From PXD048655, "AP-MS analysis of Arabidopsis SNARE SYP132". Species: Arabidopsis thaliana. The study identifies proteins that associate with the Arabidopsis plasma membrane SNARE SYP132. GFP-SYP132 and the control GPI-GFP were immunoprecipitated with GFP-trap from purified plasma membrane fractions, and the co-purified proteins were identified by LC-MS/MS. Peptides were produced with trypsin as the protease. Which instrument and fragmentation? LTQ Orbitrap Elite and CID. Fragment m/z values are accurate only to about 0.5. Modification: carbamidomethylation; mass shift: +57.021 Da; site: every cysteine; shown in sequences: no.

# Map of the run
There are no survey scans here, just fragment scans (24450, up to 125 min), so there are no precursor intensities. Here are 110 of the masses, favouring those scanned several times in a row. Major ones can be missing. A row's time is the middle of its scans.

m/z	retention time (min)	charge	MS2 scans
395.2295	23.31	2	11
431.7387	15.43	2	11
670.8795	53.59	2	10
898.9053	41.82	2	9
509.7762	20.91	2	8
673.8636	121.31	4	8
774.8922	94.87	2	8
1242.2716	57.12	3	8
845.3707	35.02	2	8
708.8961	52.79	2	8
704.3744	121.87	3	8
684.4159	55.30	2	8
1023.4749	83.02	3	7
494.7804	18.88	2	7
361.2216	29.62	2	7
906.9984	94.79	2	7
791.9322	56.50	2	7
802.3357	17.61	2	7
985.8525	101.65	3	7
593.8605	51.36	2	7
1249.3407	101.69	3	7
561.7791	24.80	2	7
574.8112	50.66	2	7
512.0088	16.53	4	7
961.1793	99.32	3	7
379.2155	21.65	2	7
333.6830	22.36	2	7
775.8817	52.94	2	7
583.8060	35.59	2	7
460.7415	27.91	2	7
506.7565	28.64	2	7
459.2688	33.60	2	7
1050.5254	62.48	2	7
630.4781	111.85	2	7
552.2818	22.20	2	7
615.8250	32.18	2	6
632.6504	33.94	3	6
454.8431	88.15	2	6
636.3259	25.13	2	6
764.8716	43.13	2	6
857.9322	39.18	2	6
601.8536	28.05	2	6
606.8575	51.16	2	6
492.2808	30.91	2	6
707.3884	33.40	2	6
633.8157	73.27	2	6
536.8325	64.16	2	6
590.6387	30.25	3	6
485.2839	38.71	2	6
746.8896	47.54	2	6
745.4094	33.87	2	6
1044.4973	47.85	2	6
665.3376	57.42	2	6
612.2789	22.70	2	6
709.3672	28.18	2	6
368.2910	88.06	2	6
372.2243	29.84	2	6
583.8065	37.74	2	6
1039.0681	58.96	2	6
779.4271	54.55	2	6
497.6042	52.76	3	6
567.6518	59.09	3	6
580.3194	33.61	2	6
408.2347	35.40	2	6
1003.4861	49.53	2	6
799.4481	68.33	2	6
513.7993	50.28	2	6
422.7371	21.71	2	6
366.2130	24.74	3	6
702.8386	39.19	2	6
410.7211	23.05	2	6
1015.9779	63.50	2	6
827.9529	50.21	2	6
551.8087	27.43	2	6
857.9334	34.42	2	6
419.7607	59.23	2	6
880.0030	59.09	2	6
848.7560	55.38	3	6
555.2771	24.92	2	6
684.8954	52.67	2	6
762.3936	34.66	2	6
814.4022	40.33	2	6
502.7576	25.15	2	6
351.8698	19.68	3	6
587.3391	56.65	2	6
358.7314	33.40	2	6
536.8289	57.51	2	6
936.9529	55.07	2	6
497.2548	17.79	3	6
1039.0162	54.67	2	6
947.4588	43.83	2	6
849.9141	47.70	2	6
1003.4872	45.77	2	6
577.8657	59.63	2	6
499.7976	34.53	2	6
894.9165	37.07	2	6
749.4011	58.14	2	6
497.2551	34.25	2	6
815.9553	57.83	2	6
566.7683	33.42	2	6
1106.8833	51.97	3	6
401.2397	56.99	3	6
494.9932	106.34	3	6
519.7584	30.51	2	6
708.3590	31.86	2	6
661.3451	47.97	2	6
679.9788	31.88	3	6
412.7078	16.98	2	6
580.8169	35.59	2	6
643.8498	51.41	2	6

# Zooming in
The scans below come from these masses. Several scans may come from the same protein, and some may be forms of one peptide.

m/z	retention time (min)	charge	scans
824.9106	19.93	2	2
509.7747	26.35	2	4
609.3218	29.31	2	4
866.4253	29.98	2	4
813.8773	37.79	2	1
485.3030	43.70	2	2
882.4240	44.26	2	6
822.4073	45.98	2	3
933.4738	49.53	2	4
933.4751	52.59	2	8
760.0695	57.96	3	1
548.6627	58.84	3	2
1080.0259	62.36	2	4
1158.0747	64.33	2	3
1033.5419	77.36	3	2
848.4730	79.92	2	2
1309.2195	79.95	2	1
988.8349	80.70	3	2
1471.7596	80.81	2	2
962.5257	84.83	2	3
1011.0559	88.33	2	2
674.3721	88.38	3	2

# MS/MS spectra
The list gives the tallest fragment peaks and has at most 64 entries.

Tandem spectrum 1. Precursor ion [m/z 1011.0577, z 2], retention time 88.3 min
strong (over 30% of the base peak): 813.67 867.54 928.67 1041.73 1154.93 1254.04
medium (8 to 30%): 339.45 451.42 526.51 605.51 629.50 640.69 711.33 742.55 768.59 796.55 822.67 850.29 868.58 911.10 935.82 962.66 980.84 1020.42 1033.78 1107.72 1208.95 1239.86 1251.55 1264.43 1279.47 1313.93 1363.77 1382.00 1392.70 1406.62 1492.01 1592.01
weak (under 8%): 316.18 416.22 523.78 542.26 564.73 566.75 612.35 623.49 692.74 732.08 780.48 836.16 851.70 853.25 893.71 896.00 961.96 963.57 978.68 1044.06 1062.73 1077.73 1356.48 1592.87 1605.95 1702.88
Peak annotations:
ion	m/z
y11	1154.93
y10	1041.73
y9	928.67
b8	867.54
y8	813.67
y12	1254.04
y15	1592.01
y13	1382.00
y7	742.55
b9	980.84
y8-NH3 or y15²⁺	796.55
y6	629.50
b7	768.59
b9-H2O	962.66
b13	1392.70
b14	1492.01
b11	1208.95
b6	640.69
b8 M+1	868.58
b3	316.18
y15 M+1	1592.87
b6-NH3	623.49
y4	416.22
b15	1605.95
Candidates:
1) SDLNPIQVIIDAIVNSGPR (confidence 99%)
Protein: Small ribosomal subunit protein uS7z (RPS5A, Q9ZUT9) (or a close relative)

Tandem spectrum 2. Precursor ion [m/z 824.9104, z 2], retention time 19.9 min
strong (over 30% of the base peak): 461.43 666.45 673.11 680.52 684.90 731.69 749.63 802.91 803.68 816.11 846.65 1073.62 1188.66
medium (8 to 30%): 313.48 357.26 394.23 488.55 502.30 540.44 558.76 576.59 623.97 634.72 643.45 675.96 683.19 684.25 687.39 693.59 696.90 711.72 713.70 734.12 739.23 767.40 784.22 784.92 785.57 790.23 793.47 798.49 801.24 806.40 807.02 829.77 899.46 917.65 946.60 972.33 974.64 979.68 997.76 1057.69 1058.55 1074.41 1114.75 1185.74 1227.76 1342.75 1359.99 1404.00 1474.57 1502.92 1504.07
Peak annotations:
ion	m/z
b8	846.65
prec-H2O²⁺	816.11
y8	803.68
b12	1188.66
y4	461.43
y13²⁺	680.52
b11	1073.62
b7	731.69
b14	1404.00
y13	1359.99
y10-NH3	1057.69
b7-H2O	713.70
b15	1502.92
b10	974.64
b15 M+1	1504.07
y10-NH3 M+1	1058.55
y8-H2O	785.57
y5	576.59
Candidates:
1) TSTPSTRN(+0.98)GAVDSQVK (confidence 98%)
Protein: Large ribosomal subunit protein uL2cz/uL2cy (rpl2-A, P56791)

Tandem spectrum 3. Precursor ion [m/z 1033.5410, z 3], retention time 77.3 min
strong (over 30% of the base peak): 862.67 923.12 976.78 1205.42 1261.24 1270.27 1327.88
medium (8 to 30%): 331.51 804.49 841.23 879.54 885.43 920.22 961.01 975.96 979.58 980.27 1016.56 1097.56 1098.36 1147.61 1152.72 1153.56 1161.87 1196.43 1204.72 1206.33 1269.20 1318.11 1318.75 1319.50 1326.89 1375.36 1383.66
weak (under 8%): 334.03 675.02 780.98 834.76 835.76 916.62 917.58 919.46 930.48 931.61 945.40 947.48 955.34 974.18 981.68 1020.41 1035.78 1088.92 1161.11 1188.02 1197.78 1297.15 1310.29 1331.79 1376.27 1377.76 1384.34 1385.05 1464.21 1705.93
Peak annotations:
ion	m/z
y22²⁺	1326.89
y20²⁺	1204.72
y18²⁺	1097.56
y25³⁺	979.58
y23²⁺	1383.66
y21²⁺	1269.20
y22-H2O²⁺ or y22-NH3²⁺	1318.11
y2	331.51
y16²⁺	975.96
y7-H2O	945.40
y14-NH3	1705.93
b24²⁺	1385.05
y15²⁺	919.46
b9	1020.41
y19²⁺	1161.11
b3	334.03
Candidates:
1) YGLLDESQNKLDYVLALTVENFLERR (confidence 90%)
Protein: Small ribosomal subunit protein uS4z (RPS9B, Q9LXG1)

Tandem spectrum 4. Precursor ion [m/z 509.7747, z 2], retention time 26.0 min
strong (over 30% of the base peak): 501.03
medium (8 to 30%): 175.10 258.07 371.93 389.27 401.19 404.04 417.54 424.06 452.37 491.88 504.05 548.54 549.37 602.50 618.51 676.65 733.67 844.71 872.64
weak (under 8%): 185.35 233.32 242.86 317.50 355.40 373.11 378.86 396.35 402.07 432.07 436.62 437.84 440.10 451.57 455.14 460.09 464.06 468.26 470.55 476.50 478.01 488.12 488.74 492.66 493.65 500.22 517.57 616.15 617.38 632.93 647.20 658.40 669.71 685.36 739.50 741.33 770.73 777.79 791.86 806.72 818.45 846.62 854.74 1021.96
Peak annotations:
ion	m/z
prec-H2O²⁺	501.03
a6	602.50
y8²⁺	452.37
y6	733.67
b4	401.19
y5	618.51
y7²⁺	424.06
y3	389.27
b8	872.64
a3 or y2-H2O	258.07
y7	846.62
b4 M+1	402.07
y4	517.57
Candidates:
1) N(+0.98)GLDTKIEK (confidence 98%)
Protein: Small ribosomal subunit protein eS24z (RPS24A, Q9SS17) (or a close relative)

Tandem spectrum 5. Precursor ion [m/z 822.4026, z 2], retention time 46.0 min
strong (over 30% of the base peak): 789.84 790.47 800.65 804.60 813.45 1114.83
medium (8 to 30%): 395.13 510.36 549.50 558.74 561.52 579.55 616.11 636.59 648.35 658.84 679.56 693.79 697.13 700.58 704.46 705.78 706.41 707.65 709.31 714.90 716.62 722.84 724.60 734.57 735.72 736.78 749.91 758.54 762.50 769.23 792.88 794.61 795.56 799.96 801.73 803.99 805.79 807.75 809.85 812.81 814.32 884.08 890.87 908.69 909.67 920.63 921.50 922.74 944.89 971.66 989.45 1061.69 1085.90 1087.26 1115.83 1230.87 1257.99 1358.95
Peak annotations:
ion	m/z
b10-H2O	989.45
y8	921.50
y13²⁺	714.90
prec-H2O²⁺	812.81
y12²⁺	679.56
y3	395.13
Candidates:
1) TLATDGYDAVQIGYR isolated at M+1 (confidence 60%)
2) TLATDGYDAVQ(+0.98)IGYR (confidence 25%)
Protein: Large ribosomal subunit protein uL3c (RPL3A, Q9SKX4)

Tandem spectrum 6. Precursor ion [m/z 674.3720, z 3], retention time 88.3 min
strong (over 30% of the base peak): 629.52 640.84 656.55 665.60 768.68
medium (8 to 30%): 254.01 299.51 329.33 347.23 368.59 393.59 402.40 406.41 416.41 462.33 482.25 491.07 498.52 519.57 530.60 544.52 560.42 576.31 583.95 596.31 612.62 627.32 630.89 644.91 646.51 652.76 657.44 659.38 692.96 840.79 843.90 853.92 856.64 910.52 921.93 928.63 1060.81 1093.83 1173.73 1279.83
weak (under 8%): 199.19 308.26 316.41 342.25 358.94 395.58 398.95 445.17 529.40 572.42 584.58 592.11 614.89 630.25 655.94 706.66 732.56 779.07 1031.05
The same neutral mass as scan 1, at another charge and at about the same time. Recurring here: that scan's b3, b7, y4, y6 and y9.
Peak annotations:
ion	m/z
y6	629.52
b12²⁺	640.84
b7	768.68
a4	402.40
y16²⁺	853.92
b12	1279.83
b9²⁺	491.07
b10	1093.83
y3	329.33
y4	416.41
y9	928.63
y17²⁺	910.52
b3	316.41
Candidates:
1) SDLNPIQVIIDAIVNSGPR (confidence 99%)
Protein: Small ribosomal subunit protein uS7z (RPS5A, Q9ZUT9) (or a close relative)

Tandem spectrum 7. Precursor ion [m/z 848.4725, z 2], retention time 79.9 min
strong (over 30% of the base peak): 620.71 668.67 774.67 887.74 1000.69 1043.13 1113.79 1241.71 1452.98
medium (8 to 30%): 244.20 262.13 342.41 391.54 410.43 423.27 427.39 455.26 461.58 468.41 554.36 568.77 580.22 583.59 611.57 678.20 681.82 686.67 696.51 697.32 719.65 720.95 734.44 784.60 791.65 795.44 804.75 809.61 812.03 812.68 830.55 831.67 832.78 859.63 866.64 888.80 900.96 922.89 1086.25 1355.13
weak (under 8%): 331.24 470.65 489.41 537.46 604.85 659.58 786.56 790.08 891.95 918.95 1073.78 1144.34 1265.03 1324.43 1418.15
Peak annotations:
ion	m/z
y8	1000.69
y9	1113.79
y10	1241.71
y6	774.67
b12	1452.98
y7	887.74
a6	668.67
b8	922.89
b7	809.61
y11	1355.13
b6	696.51
a4	427.39
b5	583.59
y7 M+1	888.80
y3	391.54
b3	342.41
b7-H2O	791.65
b4	455.26
y5	611.57
y2	244.20
y11²⁺	678.20
Candidates:
1) IDLIQIIIYM(+31.99)GFPK (confidence 85%)
Protein: Small ribosomal subunit protein uS3c (rps3, P56798)

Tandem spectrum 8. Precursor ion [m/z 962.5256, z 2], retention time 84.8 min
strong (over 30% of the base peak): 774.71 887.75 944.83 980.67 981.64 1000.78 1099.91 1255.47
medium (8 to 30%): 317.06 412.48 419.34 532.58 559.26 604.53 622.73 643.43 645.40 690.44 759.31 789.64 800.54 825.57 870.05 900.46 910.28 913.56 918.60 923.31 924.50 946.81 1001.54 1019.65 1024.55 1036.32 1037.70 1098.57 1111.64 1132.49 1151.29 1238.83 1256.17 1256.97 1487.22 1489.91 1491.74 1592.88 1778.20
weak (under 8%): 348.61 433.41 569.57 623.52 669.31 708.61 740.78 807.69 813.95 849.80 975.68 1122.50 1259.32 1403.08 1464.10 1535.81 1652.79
Peak annotations:
ion	m/z
y10	1099.91
y8	887.75
y7	774.71
y9	1000.78
y14	1489.91
b9	924.50
b14	1491.74
y6	645.40
b10-H2O	1019.65
b15	1592.88
b8	825.57
b17	1778.20
y5	532.58
b10	1037.70
y12-NH3	1238.83
y4	433.41
b8-H2O	807.69
b7-H2O	708.61
b6	669.31
a14	1464.10
y15	1652.79
y13	1403.08
Candidates:
1) GDVYSFGVVLLELVTGQK (confidence 99%)
Protein: Probably inactive leucine-rich repeat receptor-like protein kinase At5g48380 (At5g48380, Q9ASS4)

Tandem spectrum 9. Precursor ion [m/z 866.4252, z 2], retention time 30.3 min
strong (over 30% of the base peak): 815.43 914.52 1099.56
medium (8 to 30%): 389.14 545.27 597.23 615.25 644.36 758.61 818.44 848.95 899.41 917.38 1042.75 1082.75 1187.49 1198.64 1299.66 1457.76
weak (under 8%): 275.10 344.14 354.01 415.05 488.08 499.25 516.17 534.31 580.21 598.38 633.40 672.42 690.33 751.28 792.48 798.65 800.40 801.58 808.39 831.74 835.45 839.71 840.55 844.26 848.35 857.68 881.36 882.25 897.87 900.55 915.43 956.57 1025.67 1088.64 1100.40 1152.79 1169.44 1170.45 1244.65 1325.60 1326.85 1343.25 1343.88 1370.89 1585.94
Peak annotations:
ion	m/z
y11	1099.56
y8	815.43
y9	914.52
y5	545.27
y13	1299.66
b12	1187.49
y12	1198.64
b6-H2O	615.25
b9	917.38
b9-H2O	899.41
y10	1042.75
y3	389.14
y7	758.61
b8	818.44
y15	1457.76
y6	644.36
b6	633.40
b12-NH3	1170.45
b4-H2O	415.05
y11 M+1	1100.40
b5-H2O	516.17
b9-H2O M+1	900.55
b12-H2O	1169.44
b14-H2O	1325.60
b13	1244.65
b3-H2O	344.14
b7-H2O	672.42
b5	534.31
y9 M+1	915.43
b7	690.33
Candidates:
1) NCSATVGQVGNVGVNQK (confidence 99%)
Protein: Large ribosomal subunit protein uL2cz/uL2cy (rpl2-A, P56791)

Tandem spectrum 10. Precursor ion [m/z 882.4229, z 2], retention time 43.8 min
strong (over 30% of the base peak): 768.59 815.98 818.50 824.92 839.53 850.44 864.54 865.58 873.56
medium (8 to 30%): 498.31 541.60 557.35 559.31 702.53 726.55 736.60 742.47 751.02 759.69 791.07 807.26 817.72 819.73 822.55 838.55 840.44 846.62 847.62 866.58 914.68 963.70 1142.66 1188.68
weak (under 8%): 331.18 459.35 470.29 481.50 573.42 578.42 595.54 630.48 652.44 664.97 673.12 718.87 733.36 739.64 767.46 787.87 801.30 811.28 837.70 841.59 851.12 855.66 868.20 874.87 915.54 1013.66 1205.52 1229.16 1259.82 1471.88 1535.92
Peak annotations: nothing assigned
Candidates: not identified

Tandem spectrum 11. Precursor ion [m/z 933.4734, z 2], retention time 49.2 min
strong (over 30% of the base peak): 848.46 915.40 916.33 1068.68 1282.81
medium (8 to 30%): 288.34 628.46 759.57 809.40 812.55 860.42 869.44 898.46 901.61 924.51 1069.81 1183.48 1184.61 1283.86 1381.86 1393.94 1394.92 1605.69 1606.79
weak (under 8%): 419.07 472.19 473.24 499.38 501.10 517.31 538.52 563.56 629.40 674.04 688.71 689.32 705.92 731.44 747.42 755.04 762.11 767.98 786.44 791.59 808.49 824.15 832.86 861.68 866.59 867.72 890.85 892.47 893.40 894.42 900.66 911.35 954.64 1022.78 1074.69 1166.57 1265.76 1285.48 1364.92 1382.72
Peak annotations:
ion	m/z
y10	1282.81
y8	1068.68
y14²⁺	848.46
y9	1183.48
prec-H2O²⁺	924.51
y11	1381.86
y8 M+1	1069.81
y5	628.46
y10 M+1	1283.86
y9 M+1	1184.61
b15²⁺	860.42
y9-NH3	1166.57
y11-NH3	1364.92
y10-NH3	1265.76
y6	791.59
y11 M+1	1382.72
y7	954.64
y5 M+1	629.40
Candidates:
1) AVAN(+0.98)QVVDNYYRPDLK (confidence 75%)
2) AVANQ(+0.98)VVDNYYRPDLK (confidence 15%)
Protein: Large ribosomal subunit protein eL28z (RPL28A, O82204)

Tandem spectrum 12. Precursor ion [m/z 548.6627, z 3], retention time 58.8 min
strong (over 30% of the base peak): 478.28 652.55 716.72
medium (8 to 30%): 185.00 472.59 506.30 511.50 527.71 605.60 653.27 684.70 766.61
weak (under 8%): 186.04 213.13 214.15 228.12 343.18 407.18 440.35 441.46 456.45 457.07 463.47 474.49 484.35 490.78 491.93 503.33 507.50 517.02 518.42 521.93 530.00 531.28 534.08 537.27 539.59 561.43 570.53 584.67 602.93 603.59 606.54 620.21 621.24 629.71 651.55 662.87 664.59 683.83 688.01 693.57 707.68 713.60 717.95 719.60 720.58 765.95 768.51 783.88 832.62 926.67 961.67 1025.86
Peak annotations:
ion	m/z
y12²⁺	716.72
y12³⁺	478.28
y11²⁺	652.55
y4	506.30
b9-H2O²⁺	511.50
b2	213.13
y10²⁺	602.93
y3	407.18
y13²⁺	765.95
b8²⁺	463.47
y4 M+1	507.50
y7	832.62
b4	440.35
y8	961.67
Candidates:
1) IVKVDKELNVVM(+15.99)IK (confidence 99%)
Protein: Large ribosomal subunit protein uL3c (RPL3A, Q9SKX4)

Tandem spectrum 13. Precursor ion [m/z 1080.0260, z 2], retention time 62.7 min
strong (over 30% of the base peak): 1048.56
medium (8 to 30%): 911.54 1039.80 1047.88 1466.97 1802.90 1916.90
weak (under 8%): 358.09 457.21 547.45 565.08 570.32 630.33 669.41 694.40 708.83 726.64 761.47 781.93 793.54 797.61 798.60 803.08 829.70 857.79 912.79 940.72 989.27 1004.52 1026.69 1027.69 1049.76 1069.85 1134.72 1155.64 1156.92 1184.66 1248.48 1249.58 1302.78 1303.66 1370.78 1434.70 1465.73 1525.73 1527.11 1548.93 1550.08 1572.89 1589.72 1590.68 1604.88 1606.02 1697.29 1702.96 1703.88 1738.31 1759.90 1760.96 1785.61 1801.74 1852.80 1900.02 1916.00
Peak annotations:
ion	m/z
y9	911.54
b10	1248.48
y12	1302.78
y13	1465.73
y10	1026.69
b10 M+1	1249.58
b14	1589.72
y10 M+1	1027.69
y4	457.21
y11	1155.64
b15 M+1	1703.88
y7	726.64
y15	1759.90
y5	570.32
b15	1702.96
y3	358.09
b16	1801.74
b5	547.45
b6	694.40
y8	797.61
y6	669.41
b8	1004.52
Candidates:
1) KDGVFM(+15.99)YFEDNAGVIVNPK (confidence 99%)
Protein: Large ribosomal subunit protein uL14x/uL14z/uL14y (RPL23A, P49690)

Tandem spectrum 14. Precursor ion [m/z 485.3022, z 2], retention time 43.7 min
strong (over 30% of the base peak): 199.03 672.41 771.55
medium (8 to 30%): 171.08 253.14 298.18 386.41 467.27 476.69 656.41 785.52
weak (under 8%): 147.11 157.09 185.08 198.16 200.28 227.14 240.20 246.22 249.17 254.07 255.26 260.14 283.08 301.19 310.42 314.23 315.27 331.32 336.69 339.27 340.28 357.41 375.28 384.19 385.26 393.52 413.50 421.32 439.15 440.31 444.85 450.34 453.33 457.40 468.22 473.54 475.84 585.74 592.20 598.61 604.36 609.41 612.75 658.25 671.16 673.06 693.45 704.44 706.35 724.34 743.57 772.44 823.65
Peak annotations:
ion	m/z
y6	672.41
y7	785.52
b3	298.18
a2	157.09
y2	260.14
y4-NH3	453.33
b2	185.08
b4	385.26
y3-H2O	339.27
y1	147.11
b8	823.65
Candidates:
1) LALSDIPLK (confidence 85%)
Protein: Uncharacterized protein (C24_LOCUS1838, A0A5S9UXX1)

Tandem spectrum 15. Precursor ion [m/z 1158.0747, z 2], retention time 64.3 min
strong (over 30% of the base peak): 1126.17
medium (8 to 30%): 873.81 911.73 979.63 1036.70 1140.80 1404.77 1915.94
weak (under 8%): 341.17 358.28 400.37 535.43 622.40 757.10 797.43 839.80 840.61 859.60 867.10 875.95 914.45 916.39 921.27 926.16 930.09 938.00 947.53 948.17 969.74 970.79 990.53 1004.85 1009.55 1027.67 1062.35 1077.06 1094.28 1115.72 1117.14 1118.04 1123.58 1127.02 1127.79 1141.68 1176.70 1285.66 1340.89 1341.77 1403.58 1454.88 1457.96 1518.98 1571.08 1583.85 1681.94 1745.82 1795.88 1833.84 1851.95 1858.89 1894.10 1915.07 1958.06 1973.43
Against scan 13, this peptide measures about 156.10 Da heavier. The peaks in common include that scan's y3, y8 and y9. Moved by the same mass: scan 13's b10 to 1404.77 (b11 here), b14 to 1745.82 (b15 here), b16 to 1958.06 (b17 here), y15 to 1915.94 (y17 here).
Peak annotations:
ion	m/z
b11	1404.77
b18²⁺	1036.70
b17²⁺	979.63
y9	911.73
b15²⁺	873.81
y17	1915.94
b17	1958.06
y10-NH3	1009.55
b15	1745.82
y8	797.43
b12	1518.98
y3-NH3	341.17
y3	358.28
b3	400.37
Candidates:
1) RKDGVFM(+15.99)YFEDNAGVIVNPK (confidence 90%)
Protein: Large ribosomal subunit protein uL14x/uL14z/uL14y (RPL23A, P49690)

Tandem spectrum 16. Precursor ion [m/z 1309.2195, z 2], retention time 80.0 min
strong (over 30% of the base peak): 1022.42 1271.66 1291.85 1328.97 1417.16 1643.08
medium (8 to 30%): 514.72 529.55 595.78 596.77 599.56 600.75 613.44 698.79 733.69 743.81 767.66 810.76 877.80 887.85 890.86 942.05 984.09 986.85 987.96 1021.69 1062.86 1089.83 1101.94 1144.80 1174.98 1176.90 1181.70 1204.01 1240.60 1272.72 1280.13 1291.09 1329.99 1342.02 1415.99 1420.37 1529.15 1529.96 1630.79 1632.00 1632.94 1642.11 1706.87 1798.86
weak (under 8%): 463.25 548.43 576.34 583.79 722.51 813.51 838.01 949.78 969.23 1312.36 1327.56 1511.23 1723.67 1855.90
Peak annotations:
ion	m/z
y14	1328.97
y13 or b12-H2O	1271.66
y21²⁺	1021.69
y17	1642.11
y19-H2O²⁺	890.86
y16	1529.15
y14 M+1	1329.99
y15	1415.99
y5	529.55
y6	600.75
y10	986.85
y11	1101.94
y16 M+1	1529.96
b10	1089.83
b5	576.34
a5	548.43
y16-H2O	1511.23
Candidates:
1) LM(+15.99)TDVPFGVLLSGGLDSSLVAAVALR (confidence 90%)
Protein: Asparagine synthetase [glutamine-hydrolyzing] 2 (ASN2, Q9LV77)

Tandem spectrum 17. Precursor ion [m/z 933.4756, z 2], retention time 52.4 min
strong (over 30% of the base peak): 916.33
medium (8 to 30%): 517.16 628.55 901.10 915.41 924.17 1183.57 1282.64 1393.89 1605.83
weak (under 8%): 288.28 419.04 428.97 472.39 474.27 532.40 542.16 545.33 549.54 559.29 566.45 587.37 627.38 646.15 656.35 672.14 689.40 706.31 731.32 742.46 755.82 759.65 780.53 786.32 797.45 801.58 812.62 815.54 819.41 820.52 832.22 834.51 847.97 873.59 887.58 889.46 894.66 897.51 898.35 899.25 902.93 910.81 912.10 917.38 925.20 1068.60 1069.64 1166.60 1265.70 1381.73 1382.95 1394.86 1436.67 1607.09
Peak annotations:
ion	m/z
b14	1605.83
prec-H2O²⁺	924.17
b12	1393.89
y9	1183.57
y5	628.55
y10	1282.64
y14²⁺	847.97
y13²⁺	812.62
y8	1068.60
y11	1381.73
y4	472.39
y8 M+1	1069.64
b8	797.45
y10-NH3	1265.70
y9-NH3	1166.60
b8-NH3	780.53
b6-NH3	566.45
b12 M+1	1394.86
y15²⁺	897.51
Candidates:
1) AVANQVVDNYYRPDLK isolated at M+1 (confidence 90%)
Protein: Large ribosomal subunit protein eL28z (RPL28A, O82204)

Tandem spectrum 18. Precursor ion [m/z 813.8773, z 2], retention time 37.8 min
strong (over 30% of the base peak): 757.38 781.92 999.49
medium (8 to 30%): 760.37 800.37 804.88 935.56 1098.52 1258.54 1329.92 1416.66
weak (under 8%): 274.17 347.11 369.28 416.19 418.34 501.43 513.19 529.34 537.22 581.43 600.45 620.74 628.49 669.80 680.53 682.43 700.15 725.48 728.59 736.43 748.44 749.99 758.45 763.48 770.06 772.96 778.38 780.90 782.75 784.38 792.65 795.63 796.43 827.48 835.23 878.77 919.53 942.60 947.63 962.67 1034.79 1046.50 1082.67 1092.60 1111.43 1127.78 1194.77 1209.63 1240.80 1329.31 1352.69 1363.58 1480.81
Peak annotations:
ion	m/z
y9	999.49
y14²⁺	757.38
y10	1098.52
prec-H2O²⁺	804.88
y11	1258.54
y13	1416.66
b8	800.37
b6	628.49
y7	827.48
b10	1046.50
b13-H2O	1363.58
a6	600.45
b11	1209.63
y5	581.43
y6	680.53
y8	942.60
b4	369.28
b14	1480.81
y4	418.34
b5	529.34
Candidates:
1) LPSACVGDM(+15.99)VM(+31.99)ATVK (confidence 90%)
Protein: Large ribosomal subunit protein uL14x/uL14z/uL14y (RPL23A, P49690)

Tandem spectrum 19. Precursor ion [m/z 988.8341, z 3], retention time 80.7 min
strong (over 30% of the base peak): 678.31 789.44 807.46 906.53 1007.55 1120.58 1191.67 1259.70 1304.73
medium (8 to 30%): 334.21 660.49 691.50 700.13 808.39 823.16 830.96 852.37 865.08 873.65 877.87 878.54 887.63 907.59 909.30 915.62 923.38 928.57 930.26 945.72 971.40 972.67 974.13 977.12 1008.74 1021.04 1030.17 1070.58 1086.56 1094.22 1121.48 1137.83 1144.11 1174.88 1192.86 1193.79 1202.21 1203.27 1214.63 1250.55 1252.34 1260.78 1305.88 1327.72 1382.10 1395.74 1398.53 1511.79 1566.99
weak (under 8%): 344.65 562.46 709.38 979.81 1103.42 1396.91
Compared with scan 3, this peptide measures about 134.12 Da lighter. Recurring here: that scan's b3. Moved by the same mass, divided by the ion's charge: that scan's y15²⁺ to 852.37 (y14²⁺ here), y16²⁺ to 909.30 (y15²⁺ here), y19²⁺ to 1094.22 (y18²⁺ here), y20²⁺ to 1137.83 (y19²⁺ here), y21²⁺ to 1202.21 (y20²⁺ here).
Peak annotations:
ion	m/z
y8	1007.55
y9	1120.58
y10	1191.67
y21²⁺	1259.70
y7	906.53
y11	1304.73
y6-H2O	789.44
y6	807.46
y5	678.31
y10 M+1	1192.86
y8 M+1	1008.74
y19²⁺	1137.83
b14²⁺	830.96
y20²⁺	1202.21
b16²⁺	923.38
y6 M+1	808.39
y9 M+1	1121.48
b15²⁺	887.63
b18²⁺ or y17²⁺	1030.17
y7 M+1	907.59
y15²⁺	909.30
y11 M+1	1305.88
b24²⁺	1395.74
y13	1566.99
y18²⁺	1094.22
y23³⁺	915.62
b3	334.21
b19-H2O²⁺	1070.58
b20²⁺	1144.11
b18-H2O²⁺ or y17-H2O²⁺	1021.04
y14²⁺	852.37
b12	1398.53
b12²⁺	700.13
b5	562.46
b17²⁺	979.81
Candidates:
1) YGLLDESQNKLDYVLALTVENFLER, carrying a sodium ion in place of a proton (+21.982 Da) at an undetermined site (confidence 90%)
Protein: Small ribosomal subunit protein uS4z (RPS9B, Q9LXG1)

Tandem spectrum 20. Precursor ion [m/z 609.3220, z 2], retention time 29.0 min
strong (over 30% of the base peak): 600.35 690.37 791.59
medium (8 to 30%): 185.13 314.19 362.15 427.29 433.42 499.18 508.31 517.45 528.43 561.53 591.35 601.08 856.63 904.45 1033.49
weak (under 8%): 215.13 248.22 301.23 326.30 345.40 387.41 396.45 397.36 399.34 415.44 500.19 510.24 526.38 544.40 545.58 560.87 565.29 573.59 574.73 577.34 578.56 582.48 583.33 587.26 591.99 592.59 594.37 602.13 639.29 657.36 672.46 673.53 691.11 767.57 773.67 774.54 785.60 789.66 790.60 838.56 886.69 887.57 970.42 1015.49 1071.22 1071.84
Peak annotations:
ion	m/z
prec-H2O²⁺	600.35
y7	791.59
y6	690.37
y9	1033.49
y8	904.45
y9²⁺	517.45
y5	561.53
y4	433.42
b3	314.19
b5	528.43
b8	856.63
y3	362.15
y9-H2O²⁺	508.31
b2	185.13
b4	427.29
b5-H2O	510.24
y2	248.22
b7	785.60
b6	657.36
b6-H2O	639.29
b9	970.42
y6-H2O	672.46
y9-H2O	1015.49
a4	399.34
b7-H2O	767.57
b8-H2O	838.56
Candidates:
1) AIELTEQANTK (confidence 99%)
Protein: Small ribosomal subunit protein uS3c (rps3, P56798)

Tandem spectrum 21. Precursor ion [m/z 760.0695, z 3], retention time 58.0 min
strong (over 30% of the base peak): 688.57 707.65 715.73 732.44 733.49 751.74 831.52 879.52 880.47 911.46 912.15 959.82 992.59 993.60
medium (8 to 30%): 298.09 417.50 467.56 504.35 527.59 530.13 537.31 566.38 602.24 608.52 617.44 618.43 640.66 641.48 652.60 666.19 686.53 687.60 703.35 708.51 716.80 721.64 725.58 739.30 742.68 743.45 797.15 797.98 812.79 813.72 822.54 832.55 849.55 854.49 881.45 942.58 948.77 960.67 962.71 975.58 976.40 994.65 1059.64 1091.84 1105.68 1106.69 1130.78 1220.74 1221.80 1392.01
Peak annotations:
ion	m/z
y17²⁺	911.46
y7	732.44
y8	831.52
b18²⁺ or y9	959.82
y14²⁺	715.73
y6	617.44
y5	504.35
b7	849.55
y15²⁺	797.15
y13²⁺	666.19
y10²⁺	530.13
y6 M+1	618.43
b15-H2O²⁺	822.54
b10-H2O²⁺	566.38
b6	686.53
b11	1220.74
y9-NH3	942.58
Candidates:
1) SELKDLYVNSAVQVDISGGRK (confidence 99%)
Protein: Small ribosomal subunit protein eS7z (RPS7A, Q9C514)

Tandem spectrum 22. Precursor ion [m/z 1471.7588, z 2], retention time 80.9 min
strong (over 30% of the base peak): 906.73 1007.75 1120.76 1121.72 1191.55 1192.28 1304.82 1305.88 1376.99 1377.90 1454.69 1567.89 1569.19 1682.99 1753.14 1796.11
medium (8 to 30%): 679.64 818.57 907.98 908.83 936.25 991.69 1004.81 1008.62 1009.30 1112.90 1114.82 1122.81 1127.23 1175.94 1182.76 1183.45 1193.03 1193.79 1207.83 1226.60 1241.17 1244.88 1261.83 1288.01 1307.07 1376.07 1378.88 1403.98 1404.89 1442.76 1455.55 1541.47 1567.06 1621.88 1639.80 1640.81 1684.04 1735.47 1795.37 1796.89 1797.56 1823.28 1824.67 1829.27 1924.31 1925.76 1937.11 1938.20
Against scan 19, the neutral mass is about 21.98 Da lighter. Recurring here: scan 19's y8, y9, y11 and y13. Moved by the same mass: scan 19's b12 to 1376.99.
Peak annotations:
ion	m/z
y8	1007.75
y11	1304.82
y9	1120.76
y20²⁺ or y10	1191.55
b12	1376.99
y7 or b8	906.73
b12 M+1	1377.90
y12	1403.98
y8 M+1	1008.62
b11-NH3	1244.88
b16	1823.28
y13	1567.06
y12 M+1	1404.89
b11	1261.83
y15	1795.37
b14-NH3	1621.88
Candidates:
1) YGLLDESQNKLDYVLALTVENFLER (confidence 90%)
Protein: Small ribosomal subunit protein uS4z (RPS9B, Q9LXG1)

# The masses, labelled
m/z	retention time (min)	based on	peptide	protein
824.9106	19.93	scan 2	TSTPSTRN(+0.98)GAVDSQVK	rpl2-A
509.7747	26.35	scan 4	N(+0.98)GLDTKIEK	RPS24A (or a close relative)
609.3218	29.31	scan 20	AIELTEQANTK	rps3
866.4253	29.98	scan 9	NCSATVGQVGNVGVNQK	rpl2-A
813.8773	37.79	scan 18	LPSACVGDM(+15.99)VM(+31.99)ATVK	RPL23A
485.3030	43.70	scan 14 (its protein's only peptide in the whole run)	LALSDIPLK	Uncharacterized protein (A0A5S9UXX1) (rests on one peptide)
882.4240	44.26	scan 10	unlabelled	-
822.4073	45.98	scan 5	TLATDGYDAVQIGYR isolated at M+1 (uncertain)	RPL3A
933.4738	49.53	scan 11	AVAN(+0.98)QVVDNYYRPDLK (site uncertain)	RPL28A
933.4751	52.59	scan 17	AVANQVVDNYYRPDLK isolated at M+1	RPL28A
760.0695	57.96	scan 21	SELKDLYVNSAVQVDISGGRK	RPS7A
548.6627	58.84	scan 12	IVKVDKELNVVM(+15.99)IK	RPL3A
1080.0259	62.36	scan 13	KDGVFM(+15.99)YFEDNAGVIVNPK	RPL23A
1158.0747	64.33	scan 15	RKDGVFM(+15.99)YFEDNAGVIVNPK	RPL23A
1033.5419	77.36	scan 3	YGLLDESQNKLDYVLALTVENFLERR	RPS9B
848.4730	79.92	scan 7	IDLIQIIIYM(+31.99)GFPK	rps3
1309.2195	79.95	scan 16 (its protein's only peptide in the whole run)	LM(+15.99)TDVPFGVLLSGGLDSSLVAAVALR	ASN2 (rests on one peptide)
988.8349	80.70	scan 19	YGLLDESQNKLDYVLALTVENFLER + a sodium ion in place of a proton (+21.982 Da) (site open)	RPS9B
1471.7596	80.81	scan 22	YGLLDESQNKLDYVLALTVENFLER	RPS9B
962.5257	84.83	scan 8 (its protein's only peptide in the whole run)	GDVYSFGVVLLELVTGQK	At5g48380 (rests on one peptide)
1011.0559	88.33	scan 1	SDLNPIQVIIDAIVNSGPR	RPS5A (or a close relative)
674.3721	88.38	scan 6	SDLNPIQVIIDAIVNSGPR	RPS5A (or a close relative)

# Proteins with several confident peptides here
- Scans 2 and 9: 2 peptides of Large ribosomal subunit protein uL2cz/uL2cy (rpl2-A, P56791). These scans cover residues 8-23 and 185-201 of its 274 residues.
- Scans 3, 19 and 22: 2 peptides of Small ribosomal subunit protein uS4z (RPS9B, Q9LXG1). These scans cover residues 85-110 of its 198 residues.
- Scans 5 and 12: 2 peptides of Large ribosomal subunit protein uL3c (RPL3A, Q9SKX4). These scans cover residues 94-108 and 232-245 of its 271 residues.
- Scans 7 and 20: 2 peptides of Small ribosomal subunit protein uS3c (rps3, P56798). These scans cover residues 69-82 and 148-158 of its 218 residues.
- Scans 13, 15 and 18: 3 peptides of Large ribosomal subunit protein uL14x/uL14z/uL14y (RPL23A, P49690). These scans cover residues 52-66 and 90-109 of its 140 residues.